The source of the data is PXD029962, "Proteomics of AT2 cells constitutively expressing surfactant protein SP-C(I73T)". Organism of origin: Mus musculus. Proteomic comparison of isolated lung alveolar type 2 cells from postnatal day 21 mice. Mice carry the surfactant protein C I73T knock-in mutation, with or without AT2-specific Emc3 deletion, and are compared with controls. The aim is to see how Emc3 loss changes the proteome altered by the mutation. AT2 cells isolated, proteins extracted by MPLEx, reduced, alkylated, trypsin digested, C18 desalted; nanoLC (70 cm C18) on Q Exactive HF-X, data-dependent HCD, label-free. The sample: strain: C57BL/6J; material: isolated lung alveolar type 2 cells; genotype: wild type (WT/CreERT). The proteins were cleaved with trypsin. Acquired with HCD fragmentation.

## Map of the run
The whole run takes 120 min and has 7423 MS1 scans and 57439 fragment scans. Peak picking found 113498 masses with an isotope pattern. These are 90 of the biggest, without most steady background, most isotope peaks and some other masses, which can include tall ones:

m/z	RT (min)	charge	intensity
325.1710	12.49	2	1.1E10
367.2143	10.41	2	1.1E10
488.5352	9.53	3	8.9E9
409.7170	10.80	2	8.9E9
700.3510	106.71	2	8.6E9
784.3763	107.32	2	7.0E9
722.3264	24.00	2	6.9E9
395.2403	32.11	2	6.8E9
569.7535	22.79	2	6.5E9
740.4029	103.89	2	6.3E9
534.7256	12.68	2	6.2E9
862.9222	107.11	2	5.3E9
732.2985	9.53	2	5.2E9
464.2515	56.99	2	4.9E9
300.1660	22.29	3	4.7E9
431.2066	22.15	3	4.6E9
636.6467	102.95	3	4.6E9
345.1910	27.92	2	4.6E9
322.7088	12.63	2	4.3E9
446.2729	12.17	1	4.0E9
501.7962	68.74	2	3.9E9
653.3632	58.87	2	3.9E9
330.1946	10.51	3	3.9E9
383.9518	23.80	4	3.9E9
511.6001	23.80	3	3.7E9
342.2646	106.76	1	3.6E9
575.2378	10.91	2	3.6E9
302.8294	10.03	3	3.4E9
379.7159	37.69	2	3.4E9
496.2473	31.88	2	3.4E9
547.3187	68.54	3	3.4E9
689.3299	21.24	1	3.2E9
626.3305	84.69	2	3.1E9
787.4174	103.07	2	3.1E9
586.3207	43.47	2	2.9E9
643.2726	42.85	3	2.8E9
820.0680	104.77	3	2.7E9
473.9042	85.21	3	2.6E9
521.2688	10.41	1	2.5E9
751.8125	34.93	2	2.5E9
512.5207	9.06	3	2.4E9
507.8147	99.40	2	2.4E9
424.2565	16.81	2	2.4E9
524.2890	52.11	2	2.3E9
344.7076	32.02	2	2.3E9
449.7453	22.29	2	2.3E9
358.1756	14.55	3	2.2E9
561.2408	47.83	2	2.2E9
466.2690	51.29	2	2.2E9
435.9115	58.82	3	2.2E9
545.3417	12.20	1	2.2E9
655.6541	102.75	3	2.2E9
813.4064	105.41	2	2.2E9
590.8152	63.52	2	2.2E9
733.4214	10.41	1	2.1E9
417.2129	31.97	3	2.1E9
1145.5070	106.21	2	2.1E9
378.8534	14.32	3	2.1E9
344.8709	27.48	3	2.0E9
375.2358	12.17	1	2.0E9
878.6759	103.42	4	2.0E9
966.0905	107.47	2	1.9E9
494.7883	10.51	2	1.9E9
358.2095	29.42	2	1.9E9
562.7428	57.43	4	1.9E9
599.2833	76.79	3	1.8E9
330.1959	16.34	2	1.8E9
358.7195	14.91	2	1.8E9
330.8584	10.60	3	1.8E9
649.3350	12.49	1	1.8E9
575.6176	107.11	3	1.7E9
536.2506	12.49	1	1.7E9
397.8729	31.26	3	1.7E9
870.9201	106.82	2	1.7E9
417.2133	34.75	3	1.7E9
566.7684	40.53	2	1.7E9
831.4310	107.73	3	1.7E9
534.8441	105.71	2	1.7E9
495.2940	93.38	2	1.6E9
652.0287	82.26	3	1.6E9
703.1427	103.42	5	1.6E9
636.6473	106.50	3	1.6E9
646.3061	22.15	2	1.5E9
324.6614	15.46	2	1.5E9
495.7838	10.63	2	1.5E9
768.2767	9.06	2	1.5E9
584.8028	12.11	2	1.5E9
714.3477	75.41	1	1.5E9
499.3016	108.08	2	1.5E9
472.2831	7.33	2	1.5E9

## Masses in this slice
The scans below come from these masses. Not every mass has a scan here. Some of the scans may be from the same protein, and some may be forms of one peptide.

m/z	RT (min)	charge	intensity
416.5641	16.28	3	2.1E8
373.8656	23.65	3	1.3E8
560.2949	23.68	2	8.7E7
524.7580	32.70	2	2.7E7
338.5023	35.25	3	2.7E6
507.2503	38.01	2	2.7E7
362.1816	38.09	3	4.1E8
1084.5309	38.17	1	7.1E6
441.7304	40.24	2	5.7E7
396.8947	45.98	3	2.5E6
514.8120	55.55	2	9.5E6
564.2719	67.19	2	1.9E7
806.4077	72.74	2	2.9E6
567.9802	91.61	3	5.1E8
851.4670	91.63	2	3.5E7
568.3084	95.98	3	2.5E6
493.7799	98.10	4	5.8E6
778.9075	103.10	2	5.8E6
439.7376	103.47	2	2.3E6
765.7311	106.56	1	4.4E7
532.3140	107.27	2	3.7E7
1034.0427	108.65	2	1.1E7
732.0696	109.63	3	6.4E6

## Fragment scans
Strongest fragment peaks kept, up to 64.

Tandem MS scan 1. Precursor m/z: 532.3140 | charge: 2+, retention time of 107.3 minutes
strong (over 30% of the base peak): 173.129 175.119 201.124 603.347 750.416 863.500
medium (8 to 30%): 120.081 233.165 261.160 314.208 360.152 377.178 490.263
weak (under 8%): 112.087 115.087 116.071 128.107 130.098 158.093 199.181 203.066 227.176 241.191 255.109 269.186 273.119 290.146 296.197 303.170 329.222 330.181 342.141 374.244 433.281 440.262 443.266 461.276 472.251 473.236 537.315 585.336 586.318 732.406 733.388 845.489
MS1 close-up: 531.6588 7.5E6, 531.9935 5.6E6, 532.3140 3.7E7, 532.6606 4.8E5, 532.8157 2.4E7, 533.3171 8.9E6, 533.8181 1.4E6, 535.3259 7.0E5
Assigned peaks:
175.12 y1 +R
290.15 y2 +D
377.18 y3 +S
490.26 y4 +L
603.35 y5 +L
750.42 y6 +F
863.50 y7 +L
201.12 b2 +SI
314.21 b3 +L
461.28 b4 +F
158.09 y1-NH3
273.12 y2-NH3
360.15 y3-NH3
472.25 y4-H2O
473.24 y4-NH3
585.34 y5-H2O
586.32 y5-NH3
732.41 y6-H2O
733.39 y6-NH3
845.49 y7-H2O
296.20 b3-H2O
443.27 b4-H2O
173.13 a2
433.28 a4
199.18 int IL-CO
203.07 int SD
227.18 int IL
233.17 int LF-CO
261.16 int LF
374.24 int ILF
112.09 immonium R-NH3
120.08 immonium F
Call: SILFLLSDR (99%)
From: Carbonyl reductase [NADPH] 2 (Cbr2, P08074)

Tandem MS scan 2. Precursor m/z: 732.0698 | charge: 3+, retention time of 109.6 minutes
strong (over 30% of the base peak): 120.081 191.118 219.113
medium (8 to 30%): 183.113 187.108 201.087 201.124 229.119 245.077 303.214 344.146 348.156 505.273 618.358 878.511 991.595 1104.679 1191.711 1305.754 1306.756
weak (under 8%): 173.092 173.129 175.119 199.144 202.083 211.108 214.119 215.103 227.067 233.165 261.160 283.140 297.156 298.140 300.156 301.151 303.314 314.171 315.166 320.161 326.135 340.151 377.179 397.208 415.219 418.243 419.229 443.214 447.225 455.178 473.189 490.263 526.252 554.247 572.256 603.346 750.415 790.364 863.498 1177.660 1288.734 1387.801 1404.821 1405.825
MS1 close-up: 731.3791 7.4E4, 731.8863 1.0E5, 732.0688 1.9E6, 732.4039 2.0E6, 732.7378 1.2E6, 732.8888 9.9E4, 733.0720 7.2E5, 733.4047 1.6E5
Assigned peaks: nothing assigned
Call: none found

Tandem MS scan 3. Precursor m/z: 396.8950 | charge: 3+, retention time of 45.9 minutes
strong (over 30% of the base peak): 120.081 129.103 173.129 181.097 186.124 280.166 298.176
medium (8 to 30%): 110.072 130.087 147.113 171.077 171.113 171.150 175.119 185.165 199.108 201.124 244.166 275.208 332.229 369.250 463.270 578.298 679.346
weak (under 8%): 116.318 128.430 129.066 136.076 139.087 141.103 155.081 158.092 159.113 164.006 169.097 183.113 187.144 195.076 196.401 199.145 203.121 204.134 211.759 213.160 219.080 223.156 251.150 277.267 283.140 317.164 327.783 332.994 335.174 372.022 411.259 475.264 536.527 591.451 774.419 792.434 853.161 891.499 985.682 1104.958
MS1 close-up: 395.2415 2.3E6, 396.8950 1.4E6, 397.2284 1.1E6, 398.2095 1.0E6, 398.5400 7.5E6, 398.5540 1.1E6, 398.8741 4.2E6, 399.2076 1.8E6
Assigned peaks:
147.11 y1 +K
275.21 y2 +K
332.23 y3 +G
463.27 y4 +M
578.30 y5 +D
679.35 y6 +T
792.43 y7 +L
891.50 y8 +V
199.11 b2 +PT
298.18 b3 +V
129.10 y1-H2O
130.09 y1-NH3
774.42 y7-H2O
181.10 b2-H2O
280.17 b3-H2O
171.11 a2
317.16 int MGK
Call: PTVVLTDMGKK (99%)
From: Carbonyl reductase [NADPH] 2 (Cbr2, P08074)

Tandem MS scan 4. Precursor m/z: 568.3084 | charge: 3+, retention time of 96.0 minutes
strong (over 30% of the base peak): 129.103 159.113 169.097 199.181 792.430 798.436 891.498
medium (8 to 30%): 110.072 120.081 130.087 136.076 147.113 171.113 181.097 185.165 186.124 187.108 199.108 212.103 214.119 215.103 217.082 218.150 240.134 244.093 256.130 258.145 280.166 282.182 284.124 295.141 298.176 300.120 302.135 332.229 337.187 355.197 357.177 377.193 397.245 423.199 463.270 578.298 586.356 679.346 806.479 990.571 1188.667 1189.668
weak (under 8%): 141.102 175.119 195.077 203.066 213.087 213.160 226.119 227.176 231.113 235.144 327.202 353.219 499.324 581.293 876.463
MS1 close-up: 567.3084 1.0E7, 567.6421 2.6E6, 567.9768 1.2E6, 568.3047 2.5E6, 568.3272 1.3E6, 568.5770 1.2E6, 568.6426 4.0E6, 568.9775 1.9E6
Relative to scan 3, the neutral mass is about 514.24 Da heavier. Recurring here: that scan's y1, y3, y4, y5, y6, y7 and y8.
Assigned peaks:
147.11 y1 +K
332.23 y3 +GK
463.27 y4 +M
578.30 y5 +D
679.35 y6 +T
792.43 y7 +L
891.50 y8 +V
990.57 y9 +V
1188.67 y11 +PT
215.10 b2 +VN[Deamidated]
302.14 b3 +S
129.10 y1-H2O
130.09 y1-NH3
284.12 b3-H2O
187.11 a2
280.17 int PTV-H2O
298.18 int PTV
397.25 int PTVV
1189.67 y11 13C
Call: VN[Deamidated]SVNPTVVLTDMGKK (95%)
From: Carbonyl reductase [NADPH] 2 (Cbr2, P08074)

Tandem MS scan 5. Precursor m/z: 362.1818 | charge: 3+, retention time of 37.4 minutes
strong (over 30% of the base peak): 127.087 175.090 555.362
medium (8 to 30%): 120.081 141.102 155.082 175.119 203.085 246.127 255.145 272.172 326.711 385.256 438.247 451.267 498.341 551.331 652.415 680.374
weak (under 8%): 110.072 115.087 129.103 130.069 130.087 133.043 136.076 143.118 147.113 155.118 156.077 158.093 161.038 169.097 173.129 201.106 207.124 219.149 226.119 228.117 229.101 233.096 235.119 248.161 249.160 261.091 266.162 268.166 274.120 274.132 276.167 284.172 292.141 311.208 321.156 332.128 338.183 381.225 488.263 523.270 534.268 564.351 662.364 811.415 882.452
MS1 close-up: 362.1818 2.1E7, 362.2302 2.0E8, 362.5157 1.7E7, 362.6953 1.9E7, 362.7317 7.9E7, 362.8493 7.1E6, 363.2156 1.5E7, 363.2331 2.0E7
Assigned peaks:
147.11 y1 +K
284.17 y2 +H
381.23 y3 +P
438.25 y4 +G
551.33 y5 +L
276.17 y5^2
680.37 y6 +E
811.42 y7 +M
882.45 y8 +A
203.09 b2 +AM
274.12 b3 +A
129.10 y1-H2O
130.09 y1-NH3
266.16 y2-H2O
662.36 y6-H2O
175.09 a2
246.13 a3
268.17 int LGP
292.14 int GPH
332.13 int AME
110.07 immonium H
Call: AMAMELGPHK (99%)
From: Carbonyl reductase [NADPH] 2 (Cbr2, P08074)

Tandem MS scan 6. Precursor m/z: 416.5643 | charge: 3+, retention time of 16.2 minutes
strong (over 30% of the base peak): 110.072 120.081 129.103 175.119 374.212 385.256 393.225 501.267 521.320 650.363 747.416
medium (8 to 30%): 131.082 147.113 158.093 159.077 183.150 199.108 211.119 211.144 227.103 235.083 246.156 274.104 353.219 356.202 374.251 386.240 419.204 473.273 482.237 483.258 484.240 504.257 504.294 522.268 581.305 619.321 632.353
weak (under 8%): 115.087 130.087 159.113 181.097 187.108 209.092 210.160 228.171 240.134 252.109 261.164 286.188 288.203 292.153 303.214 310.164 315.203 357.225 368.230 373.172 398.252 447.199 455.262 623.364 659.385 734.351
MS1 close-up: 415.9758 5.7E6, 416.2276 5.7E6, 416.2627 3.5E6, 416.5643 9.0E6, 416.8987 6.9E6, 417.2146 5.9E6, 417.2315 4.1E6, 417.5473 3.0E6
Assigned peaks:
147.11 y1 +K
303.21 y2 +R
374.25 y3 +A
521.32 y4 +F
261.16 y4^2
650.36 y5 +E
747.42 y6 +P
374.21 y6^2
228.17 b2 +KV
315.20 b3 +S
386.24 b4 +A
501.27 b5 +D
129.10 y1-H2O
130.09 y1-NH3
286.19 y2-NH3
357.23 y3-NH3
504.29 y4-NH3
632.35 y5-H2O
210.16 b2-H2O
211.14 b2-NH3
368.23 b4-H2O
483.26 b5-H2O
484.24 b5-NH3
473.27 a5
131.08 int SA-CO
159.08 int SA
159.11 int VS-CO
187.11 int VS
199.11 int PE-CO
209.09 int PE-H2O
227.10 int PE
274.10 int SAD
373.17 int VSAD
504.26 int EFAR
120.08 immonium F
Call: KVSADPEFARK (99%)
From: Carbonyl reductase [NADPH] 2 (Cbr2, P08074)

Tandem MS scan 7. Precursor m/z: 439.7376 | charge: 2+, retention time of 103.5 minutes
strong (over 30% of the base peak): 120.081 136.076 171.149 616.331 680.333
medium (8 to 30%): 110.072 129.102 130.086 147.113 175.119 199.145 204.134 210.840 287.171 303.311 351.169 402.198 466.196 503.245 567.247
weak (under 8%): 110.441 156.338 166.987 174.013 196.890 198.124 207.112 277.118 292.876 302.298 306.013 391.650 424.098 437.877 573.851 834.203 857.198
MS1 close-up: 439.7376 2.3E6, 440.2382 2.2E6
Assigned peaks:
147.11 y1 +K
204.13 y2 +G
351.17 y3 +M[Oxidation]
466.20 y4 +D
567.25 y5 +T
680.33 y6 +L
199.15 b2 +VV
129.10 y1-H2O
130.09 y1-NH3
287.17 y3-CH4SO
402.20 y4-CH4SO
503.25 y5-CH4SO
616.33 y6-CH4SO
171.15 a2
Call: VVLTDM[Oxidation]GK (99%)
From: Carbonyl reductase [NADPH] 2 (Cbr2, P08074)

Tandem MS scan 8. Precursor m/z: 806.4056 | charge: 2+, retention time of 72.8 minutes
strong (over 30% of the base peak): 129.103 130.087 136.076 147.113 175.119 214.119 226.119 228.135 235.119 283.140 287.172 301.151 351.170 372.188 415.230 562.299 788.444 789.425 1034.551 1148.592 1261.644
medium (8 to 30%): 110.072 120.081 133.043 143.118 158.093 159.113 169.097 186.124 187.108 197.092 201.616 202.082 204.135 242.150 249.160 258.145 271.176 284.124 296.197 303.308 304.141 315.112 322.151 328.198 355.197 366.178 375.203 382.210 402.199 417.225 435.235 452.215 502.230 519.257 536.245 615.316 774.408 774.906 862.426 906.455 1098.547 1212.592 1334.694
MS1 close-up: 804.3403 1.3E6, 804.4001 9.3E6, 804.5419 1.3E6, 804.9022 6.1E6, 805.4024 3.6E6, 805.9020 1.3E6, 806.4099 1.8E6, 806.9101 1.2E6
Against scan 7, this peptide measures about 733.34 Da heavier. Shared peaks include scan 7's y1, y2 and y3.
Assigned peaks:
147.11 y1 +K
204.14 y2 +G
351.17 y3 +M[Oxidation]
1098.55 y10
1212.59 y11 +N
214.12 b2 +VN
301.15 b3 +S
1261.64 b12
129.10 y1-H2O
130.09 y1-NH3
187.11 y2-NH3
287.17 y3-CH4SO
1034.55 y10-CH4SO
1148.59 y11-CH4SO
1334.69 y13-CH4SO
197.09 b2-NH3
283.14 b3-H2O
284.12 b3-NH3
382.21 b4-H2O
186.12 a2
774.41 precursor-CH4SO^2
774.91 precursor-CH4SO^2 13C
Call: VNSVNPTVVLTDM[Oxidation]GK, carrying a sodium ion in place of a proton (+21.982 Da) at an undetermined site (90%)
From: Carbonyl reductase [NADPH] 2 (Cbr2, P08074)

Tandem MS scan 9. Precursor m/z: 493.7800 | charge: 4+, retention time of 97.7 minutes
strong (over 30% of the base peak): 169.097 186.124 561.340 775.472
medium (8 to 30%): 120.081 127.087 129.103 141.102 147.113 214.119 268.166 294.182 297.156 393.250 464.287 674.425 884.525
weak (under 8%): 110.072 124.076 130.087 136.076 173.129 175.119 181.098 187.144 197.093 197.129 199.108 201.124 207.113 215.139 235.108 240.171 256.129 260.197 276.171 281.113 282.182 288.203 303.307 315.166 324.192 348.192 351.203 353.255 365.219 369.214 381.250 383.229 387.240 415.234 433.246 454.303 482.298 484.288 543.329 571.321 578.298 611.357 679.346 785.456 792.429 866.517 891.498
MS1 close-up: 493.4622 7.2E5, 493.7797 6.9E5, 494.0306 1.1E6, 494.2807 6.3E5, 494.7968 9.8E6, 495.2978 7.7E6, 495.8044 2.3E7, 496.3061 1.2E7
Against scan 4, the neutral mass is about 269.19 Da heavier. Recurring here: that scan's y1, y5, y6, y7 and y8. Moved by the same mass: scan 4's b2 to 484.29 (b4 here), b3 to 571.32 (b5 here).
Assigned peaks:
147.11 y1 +K
578.30 y5
679.35 y6 +T
792.43 y7 +L
891.50 y8 +V
484.29 b4
571.32 b5 +S
129.10 y1-H2O
130.09 y1-NH3
127.09 b2-NH3^2
543.33 a5
Call: IRVN[Deamidated]SVNPTVVLTDMGKK (85%); alternatively anything else (15%)
From: Carbonyl reductase [NADPH] 2 (Cbr2, P08074)

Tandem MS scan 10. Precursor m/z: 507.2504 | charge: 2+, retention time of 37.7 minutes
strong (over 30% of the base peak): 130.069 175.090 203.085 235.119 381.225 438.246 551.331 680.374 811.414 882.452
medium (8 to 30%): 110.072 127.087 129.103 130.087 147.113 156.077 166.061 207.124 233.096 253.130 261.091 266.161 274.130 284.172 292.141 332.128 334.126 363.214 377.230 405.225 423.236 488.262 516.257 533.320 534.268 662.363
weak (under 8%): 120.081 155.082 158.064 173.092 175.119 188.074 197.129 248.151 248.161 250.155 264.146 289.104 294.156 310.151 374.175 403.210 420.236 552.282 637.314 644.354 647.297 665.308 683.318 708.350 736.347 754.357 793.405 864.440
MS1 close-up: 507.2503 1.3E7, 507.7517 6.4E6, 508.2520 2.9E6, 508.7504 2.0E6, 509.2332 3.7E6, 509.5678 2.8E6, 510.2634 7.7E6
Relative to scan 5, the neutral mass is about 71.04 Da lighter. Recurring here: scan 5's y1, y2, y3, y4, y5, y6, y7 and y8. Shifted by that mass: that scan's b3 to 203.09 (b2 here).
Assigned peaks:
147.11 y1 +K
284.17 y2 +H
381.23 y3 +P
438.25 y4 +G
551.33 y5 +L
680.37 y6 +E
811.41 y7 +M
882.45 y8 +A
203.09 b2 +MA
334.13 b3 +M
129.10 y1-H2O
130.09 y1-NH3
266.16 y2-H2O
363.21 y3-H2O
420.24 y4-H2O
662.36 y6-H2O
793.41 y7-H2O
864.44 y8-H2O
175.09 a2
127.09 int GP-CO
155.08 int GP
207.12 int PH-CO
233.10 int ME-CO
235.12 int PH
261.09 int ME
292.14 int GPH
332.13 int AME
374.18 int MEL
405.23 int LGPH
110.07 immonium H
Call: MAMELGPHK (99%)
From: Carbonyl reductase [NADPH] 2 (Cbr2, P08074)

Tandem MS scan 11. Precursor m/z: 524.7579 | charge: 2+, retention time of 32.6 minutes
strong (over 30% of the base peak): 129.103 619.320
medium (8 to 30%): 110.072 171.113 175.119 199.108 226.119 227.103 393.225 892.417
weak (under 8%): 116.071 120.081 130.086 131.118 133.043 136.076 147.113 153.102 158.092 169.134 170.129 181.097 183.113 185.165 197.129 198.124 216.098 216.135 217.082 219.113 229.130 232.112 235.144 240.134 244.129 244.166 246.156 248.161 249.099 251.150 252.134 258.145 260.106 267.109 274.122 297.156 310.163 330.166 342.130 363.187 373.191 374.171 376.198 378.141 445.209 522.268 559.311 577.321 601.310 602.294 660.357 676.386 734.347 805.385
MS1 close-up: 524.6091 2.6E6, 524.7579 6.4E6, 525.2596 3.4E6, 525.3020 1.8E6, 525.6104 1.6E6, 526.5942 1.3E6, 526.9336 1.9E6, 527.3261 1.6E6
Assigned peaks:
175.12 y1 +R
246.16 y2 +A
393.23 y3 +F
522.27 y4 +E
619.32 y5 +P
310.16 y5^2
734.35 y6 +D
805.39 y7 +A
892.42 y8 +S
244.13 b2 +[Carbamidomethyl]-VS
158.09 y1-NH3
229.13 y2-NH3
376.20 y3-NH3
601.31 y5-H2O
602.29 y5-NH3
226.12 b2-H2O
297.16 b3-H2O
129.10 a1
216.14 a2
199.11 int PE-CO
219.11 int FA
227.10 int PE
342.13 int DPE
374.17 int PEF
445.21 int PEFA
120.08 immonium F
Call: [Carbamidomethyl]-VSADPEFAR (90%)
From: Carbonyl reductase [NADPH] 2 (Cbr2, P08074)

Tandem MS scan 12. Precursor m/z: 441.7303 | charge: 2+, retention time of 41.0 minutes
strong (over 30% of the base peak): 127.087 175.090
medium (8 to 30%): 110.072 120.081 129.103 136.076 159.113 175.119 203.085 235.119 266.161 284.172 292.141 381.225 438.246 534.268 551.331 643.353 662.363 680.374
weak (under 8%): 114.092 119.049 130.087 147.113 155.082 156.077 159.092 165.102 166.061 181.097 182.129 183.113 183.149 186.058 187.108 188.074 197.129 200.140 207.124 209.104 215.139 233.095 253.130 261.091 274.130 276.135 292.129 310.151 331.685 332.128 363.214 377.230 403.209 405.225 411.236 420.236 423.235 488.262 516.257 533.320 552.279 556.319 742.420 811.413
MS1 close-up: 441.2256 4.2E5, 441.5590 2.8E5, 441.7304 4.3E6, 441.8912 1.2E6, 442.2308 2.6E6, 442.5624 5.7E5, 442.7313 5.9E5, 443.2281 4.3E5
Relative to scan 10, the neutral mass is about 131.04 Da lighter. Shared peaks include scan 10's y1, y2, y3, y4, y5, y6 and y7. Shifted by that mass: scan 10's b3 to 203.09 (b2 here).
Assigned peaks:
147.11 y1 +K
284.17 y2 +H
381.23 y3 +P
438.25 y4 +G
551.33 y5 +L
680.37 y6 +E
811.41 y7 +M
203.09 b2 +AM
332.13 b3 +E
129.10 y1-H2O
130.09 y1-NH3
266.16 y2-H2O
363.21 y3-H2O
420.24 y4-H2O
662.36 y6-H2O
331.69 y6-H2O^2
175.09 a2
292.14 int GPH
405.23 int LGPH
110.07 immonium H
Call: AMELGPHK (99%)
From: Carbonyl reductase [NADPH] 2 (Cbr2, P08074)

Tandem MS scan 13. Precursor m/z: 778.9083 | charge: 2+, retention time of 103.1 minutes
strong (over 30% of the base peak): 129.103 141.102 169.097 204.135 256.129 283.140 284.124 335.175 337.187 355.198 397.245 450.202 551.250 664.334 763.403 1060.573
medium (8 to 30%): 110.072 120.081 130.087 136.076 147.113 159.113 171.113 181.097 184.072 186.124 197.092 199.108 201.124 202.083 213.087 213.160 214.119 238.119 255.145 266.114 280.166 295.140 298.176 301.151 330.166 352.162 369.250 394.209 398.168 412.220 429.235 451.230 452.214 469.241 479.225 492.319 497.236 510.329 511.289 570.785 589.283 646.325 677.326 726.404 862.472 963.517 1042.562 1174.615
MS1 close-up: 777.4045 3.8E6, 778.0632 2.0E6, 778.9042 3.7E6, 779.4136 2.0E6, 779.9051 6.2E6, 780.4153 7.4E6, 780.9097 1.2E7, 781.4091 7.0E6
Assigned peaks: nothing assigned
Call: no reliable match

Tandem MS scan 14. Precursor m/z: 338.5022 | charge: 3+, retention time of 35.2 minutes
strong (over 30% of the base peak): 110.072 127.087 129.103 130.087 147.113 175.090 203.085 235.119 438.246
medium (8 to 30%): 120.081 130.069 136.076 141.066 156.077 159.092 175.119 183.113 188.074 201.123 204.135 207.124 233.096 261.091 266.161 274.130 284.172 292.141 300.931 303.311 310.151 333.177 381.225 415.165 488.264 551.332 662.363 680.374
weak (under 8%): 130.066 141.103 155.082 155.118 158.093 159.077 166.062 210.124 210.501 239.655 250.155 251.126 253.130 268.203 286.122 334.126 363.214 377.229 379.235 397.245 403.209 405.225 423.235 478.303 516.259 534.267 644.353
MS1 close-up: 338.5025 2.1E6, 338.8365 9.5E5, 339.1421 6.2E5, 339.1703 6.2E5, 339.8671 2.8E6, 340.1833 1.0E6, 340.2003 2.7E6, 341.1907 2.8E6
Same neutral mass as scan 10, at another charge, but 3 min earlier. Shared peaks include scan 10's b2, b3, y1, y2, y3, y4, y5 and y6.
Assigned peaks:
147.11 y1 +K
284.17 y2 +H
381.23 y3 +P
438.25 y4 +G
551.33 y5 +L
680.37 y6 +E
203.09 b2 +MA
334.13 b3 +M
129.10 y1-H2O
130.09 y1-NH3
266.16 y2-H2O
363.21 y3-H2O
662.36 y6-H2O
175.09 a2
292.14 int GPH
405.23 int LGPH
110.07 immonium H
Call: MAMELGPHK (99%)
From: Carbonyl reductase [NADPH] 2 (Cbr2, P08074)

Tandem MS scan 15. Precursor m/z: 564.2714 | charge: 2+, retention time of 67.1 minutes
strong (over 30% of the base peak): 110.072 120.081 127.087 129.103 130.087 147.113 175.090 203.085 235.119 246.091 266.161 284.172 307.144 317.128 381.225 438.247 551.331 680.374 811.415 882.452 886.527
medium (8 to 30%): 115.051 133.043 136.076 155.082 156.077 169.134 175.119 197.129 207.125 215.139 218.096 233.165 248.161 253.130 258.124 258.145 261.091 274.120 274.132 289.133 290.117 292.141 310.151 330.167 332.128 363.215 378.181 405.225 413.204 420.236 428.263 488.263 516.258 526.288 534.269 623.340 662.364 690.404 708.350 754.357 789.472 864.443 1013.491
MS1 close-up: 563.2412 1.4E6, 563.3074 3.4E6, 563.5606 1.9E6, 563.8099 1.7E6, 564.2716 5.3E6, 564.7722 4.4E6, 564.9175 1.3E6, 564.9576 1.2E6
Compared with scan 5, the neutral mass is about 43.00 Da heavier. The peaks in common include scan 5's y1, y2, y3, y4, y5, y6, y7 and y8. Shifted by that mass: that scan's b2 to 246.09, b3 to 317.13.
Assigned peaks:
147.11 y1 +K
284.17 y2 +H
381.23 y3 +P
438.25 y4 +G
551.33 y5 +L
680.37 y6 +E
811.42 y7 +M
882.45 y8 +A
1013.49 y9 +M
115.05 b1 +[Carbamyl]-A
246.09 b2 +M
317.13 b3 +A
129.10 y1-H2O
130.09 y1-NH3
266.16 y2-H2O
363.22 y3-H2O
420.24 y4-H2O
662.36 y6-H2O
864.44 y8-H2O
218.10 a2
289.13 a3
127.09 int GP-CO
155.08 int GP
175.09 int MA-CO
203.09 int MA
207.13 int PH-CO
235.12 int PH
261.09 int ME
292.14 int GPH
332.13 int AME
405.23 int LGPH
110.07 immonium H
Call: [Carbamyl]-AMAMELGPHK (90%)
From: Carbonyl reductase [NADPH] 2 (Cbr2, P08074)

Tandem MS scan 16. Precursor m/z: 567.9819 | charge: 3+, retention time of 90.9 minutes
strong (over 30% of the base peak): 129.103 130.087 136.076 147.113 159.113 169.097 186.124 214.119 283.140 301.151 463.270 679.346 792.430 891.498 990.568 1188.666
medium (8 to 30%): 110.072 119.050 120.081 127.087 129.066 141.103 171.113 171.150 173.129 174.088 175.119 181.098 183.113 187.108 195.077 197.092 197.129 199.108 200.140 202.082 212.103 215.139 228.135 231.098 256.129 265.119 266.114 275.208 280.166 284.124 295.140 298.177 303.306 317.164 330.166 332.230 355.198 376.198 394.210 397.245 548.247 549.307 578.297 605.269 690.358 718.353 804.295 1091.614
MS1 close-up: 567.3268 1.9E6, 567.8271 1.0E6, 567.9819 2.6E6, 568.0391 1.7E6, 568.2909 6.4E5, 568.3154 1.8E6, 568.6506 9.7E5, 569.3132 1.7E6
Against scan 4, the neutral mass is about 0.98 Da lighter. Recurring here: that scan's y3, y4, y5, y6, y7, y8, y9 and y11. Shifted by that mass: that scan's b2 to 214.12, b3 to 301.15.
Assigned peaks:
147.11 y1 +K
275.21 y2 +K
332.23 y3 +G
463.27 y4 +M
578.30 y5 +D
679.35 y6 +T
792.43 y7 +L
891.50 y8 +V
990.57 y9 +V
1091.61 y10 +T
1188.67 y11 +P
214.12 b2 +VN
301.15 b3 +S
129.10 y1-H2O
130.09 y1-NH3
197.09 b2-NH3
283.14 b3-H2O
284.12 b3-NH3
186.12 a2
159.11 int SV-CO
169.10 int SV-H2O
171.11 int PT-CO
174.09 int NS-CO
181.10 int PT-H2O
187.11 int SV
197.13 int LT-H2O
199.11 int PT
202.08 int NS
212.10 int NP
215.14 int LT
280.17 int PTV-H2O
298.18 int PTV
317.16 int MGK
330.17 int LTD
397.25 int PTVV
Call: VNSVNPTVVLTDMGKK (99%)
From: Carbonyl reductase [NADPH] 2 (Cbr2, P08074)

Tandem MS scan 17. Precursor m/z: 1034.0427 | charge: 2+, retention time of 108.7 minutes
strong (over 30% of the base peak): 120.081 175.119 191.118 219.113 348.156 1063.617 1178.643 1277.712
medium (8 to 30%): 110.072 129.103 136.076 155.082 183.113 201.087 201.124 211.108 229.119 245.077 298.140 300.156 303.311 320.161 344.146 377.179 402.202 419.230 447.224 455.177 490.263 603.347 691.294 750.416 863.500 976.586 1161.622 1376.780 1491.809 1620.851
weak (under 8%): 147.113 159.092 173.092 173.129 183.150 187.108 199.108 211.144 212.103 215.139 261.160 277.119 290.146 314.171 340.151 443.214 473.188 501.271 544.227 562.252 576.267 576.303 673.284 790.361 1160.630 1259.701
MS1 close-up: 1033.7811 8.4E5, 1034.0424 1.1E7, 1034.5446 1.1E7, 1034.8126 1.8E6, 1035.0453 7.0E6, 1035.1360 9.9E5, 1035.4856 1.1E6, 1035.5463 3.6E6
Against scan 1, the neutral mass is about 1003.46 Da heavier. Recurring here: scan 1's y1, y2, y3, y4, y5, y6 and y7.
Assigned peaks:
175.12 y1 +R
290.15 y2 +D
377.18 y3 +S
490.26 y4 +L
603.35 y5 +L
750.42 y6 +F
863.50 y7 +L
976.59 y8 +I
1063.62 y9 +S
1178.64 y10 +N[Deamidated]
1277.71 y11 +V
1376.78 y12 +V
1491.81 y13 +D
1620.85 y14 +E
219.11 b2 +FA
348.16 b3 +E
447.22 b4 +V
576.27 b5 +E
691.29 b6 +D
790.36 b7 +V
1160.63 y10-H2O
1161.62 y10-NH3
1259.70 y11-H2O
673.28 b6-H2O
191.12 a2
320.16 a3
419.23 a4
173.09 int AE-CO
173.13 int SI-CO
183.11 int SI-H2O
201.09 int AE
201.12 int SI
211.11 int EV-H2O
229.12 int EV
245.08 int ED
261.16 int LF
300.16 int AEV
314.17 int DVV
344.15 int VED
443.21 int VEDV
473.19 int EVED
120.08 immonium F
Call: FAEVEDVVN[Deamidated]SILFLLSDR (99%)
From: Carbonyl reductase [NADPH] 2 (Cbr2, P08074)

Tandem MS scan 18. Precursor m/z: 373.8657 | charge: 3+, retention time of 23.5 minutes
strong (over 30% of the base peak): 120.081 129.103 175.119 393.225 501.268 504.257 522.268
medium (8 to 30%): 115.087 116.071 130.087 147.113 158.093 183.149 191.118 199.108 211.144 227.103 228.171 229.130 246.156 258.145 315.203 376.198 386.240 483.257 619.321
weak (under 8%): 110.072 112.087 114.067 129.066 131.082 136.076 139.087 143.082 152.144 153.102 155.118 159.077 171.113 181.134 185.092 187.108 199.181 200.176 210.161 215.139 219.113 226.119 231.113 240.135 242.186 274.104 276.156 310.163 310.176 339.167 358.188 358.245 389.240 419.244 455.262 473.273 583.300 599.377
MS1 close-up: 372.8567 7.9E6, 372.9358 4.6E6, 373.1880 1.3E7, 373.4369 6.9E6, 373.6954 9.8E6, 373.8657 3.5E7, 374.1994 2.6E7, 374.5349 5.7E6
Relative to scan 11, the neutral mass is about 71.07 Da heavier. Recurring here: scan 11's y1, y2, y3, y4, y5 and y5^2. Shifted by that mass: that scan's b2 to 315.20 (b3 here).
Assigned peaks:
175.12 y1 +R
246.16 y2 +A
393.23 y3 +F
522.27 y4 +E
619.32 y5 +P
310.16 y5^2
228.17 b2 +KV
315.20 b3 +S
386.24 b4 +A
501.27 b5 +D
158.09 y1-NH3
229.13 y2-NH3
376.20 y3-NH3
504.26 y4-H2O
210.16 b2-H2O
211.14 b2-NH3
483.26 b5-H2O
200.18 a2
358.25 a4
473.27 a5
131.08 int SA-CO
159.08 int SA
187.11 int VS
191.12 int FA-CO
199.11 int PE-CO
219.11 int FA
227.10 int PE
240.14 int VSA-H2O
258.15 int VSA
274.10 int SAD
112.09 immonium R-NH3
120.08 immonium F
Call: KVSADPEFAR (99%)
From: Carbonyl reductase [NADPH] 2 (Cbr2, P08074)

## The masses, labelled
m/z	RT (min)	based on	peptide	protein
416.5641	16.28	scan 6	KVSADPEFARK	Cbr2
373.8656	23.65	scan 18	KVSADPEFAR	Cbr2
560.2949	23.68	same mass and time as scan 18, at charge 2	KVSADPEFAR	Cbr2
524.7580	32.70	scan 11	[Carbamidomethyl]-VSADPEFAR	Cbr2
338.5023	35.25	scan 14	MAMELGPHK	Cbr2
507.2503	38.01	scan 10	MAMELGPHK	Cbr2
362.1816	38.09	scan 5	AMAMELGPHK	Cbr2
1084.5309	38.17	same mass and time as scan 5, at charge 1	AMAMELGPHK	Cbr2
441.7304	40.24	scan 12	AMELGPHK	Cbr2
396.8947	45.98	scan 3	PTVVLTDMGKK	Cbr2
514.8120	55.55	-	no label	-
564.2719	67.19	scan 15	[Carbamyl]-AMAMELGPHK	Cbr2
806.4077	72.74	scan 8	VNSVNPTVVLTDM[Oxidation]GK plus a sodium ion in place of a proton (+21.982 Da), site not determined	Cbr2
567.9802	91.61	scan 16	VNSVNPTVVLTDMGKK	Cbr2
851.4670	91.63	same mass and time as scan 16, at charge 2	VNSVNPTVVLTDMGKK	Cbr2
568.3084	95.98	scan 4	VN[Deamidated]SVNPTVVLTDMGKK	Cbr2
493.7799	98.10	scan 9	IRVN[Deamidated]SVNPTVVLTDMGKK	Cbr2
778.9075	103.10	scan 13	no label	-
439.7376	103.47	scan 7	VVLTDM[Oxidation]GK	Cbr2
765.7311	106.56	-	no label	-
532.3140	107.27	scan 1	SILFLLSDR	Cbr2
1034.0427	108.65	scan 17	FAEVEDVVN[Deamidated]SILFLLSDR	Cbr2
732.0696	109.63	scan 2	no label	-

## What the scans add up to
- Scans 1, 3, 4, 5, 6, 7, 8, 9, 10, 11, 12, 14, 15, 16, 17 and 18: 13 peptides of Carbonyl reductase [NADPH] 2 (Cbr2, P08074). These scans cover residues 162-199 and 209-226 of its 244 residues.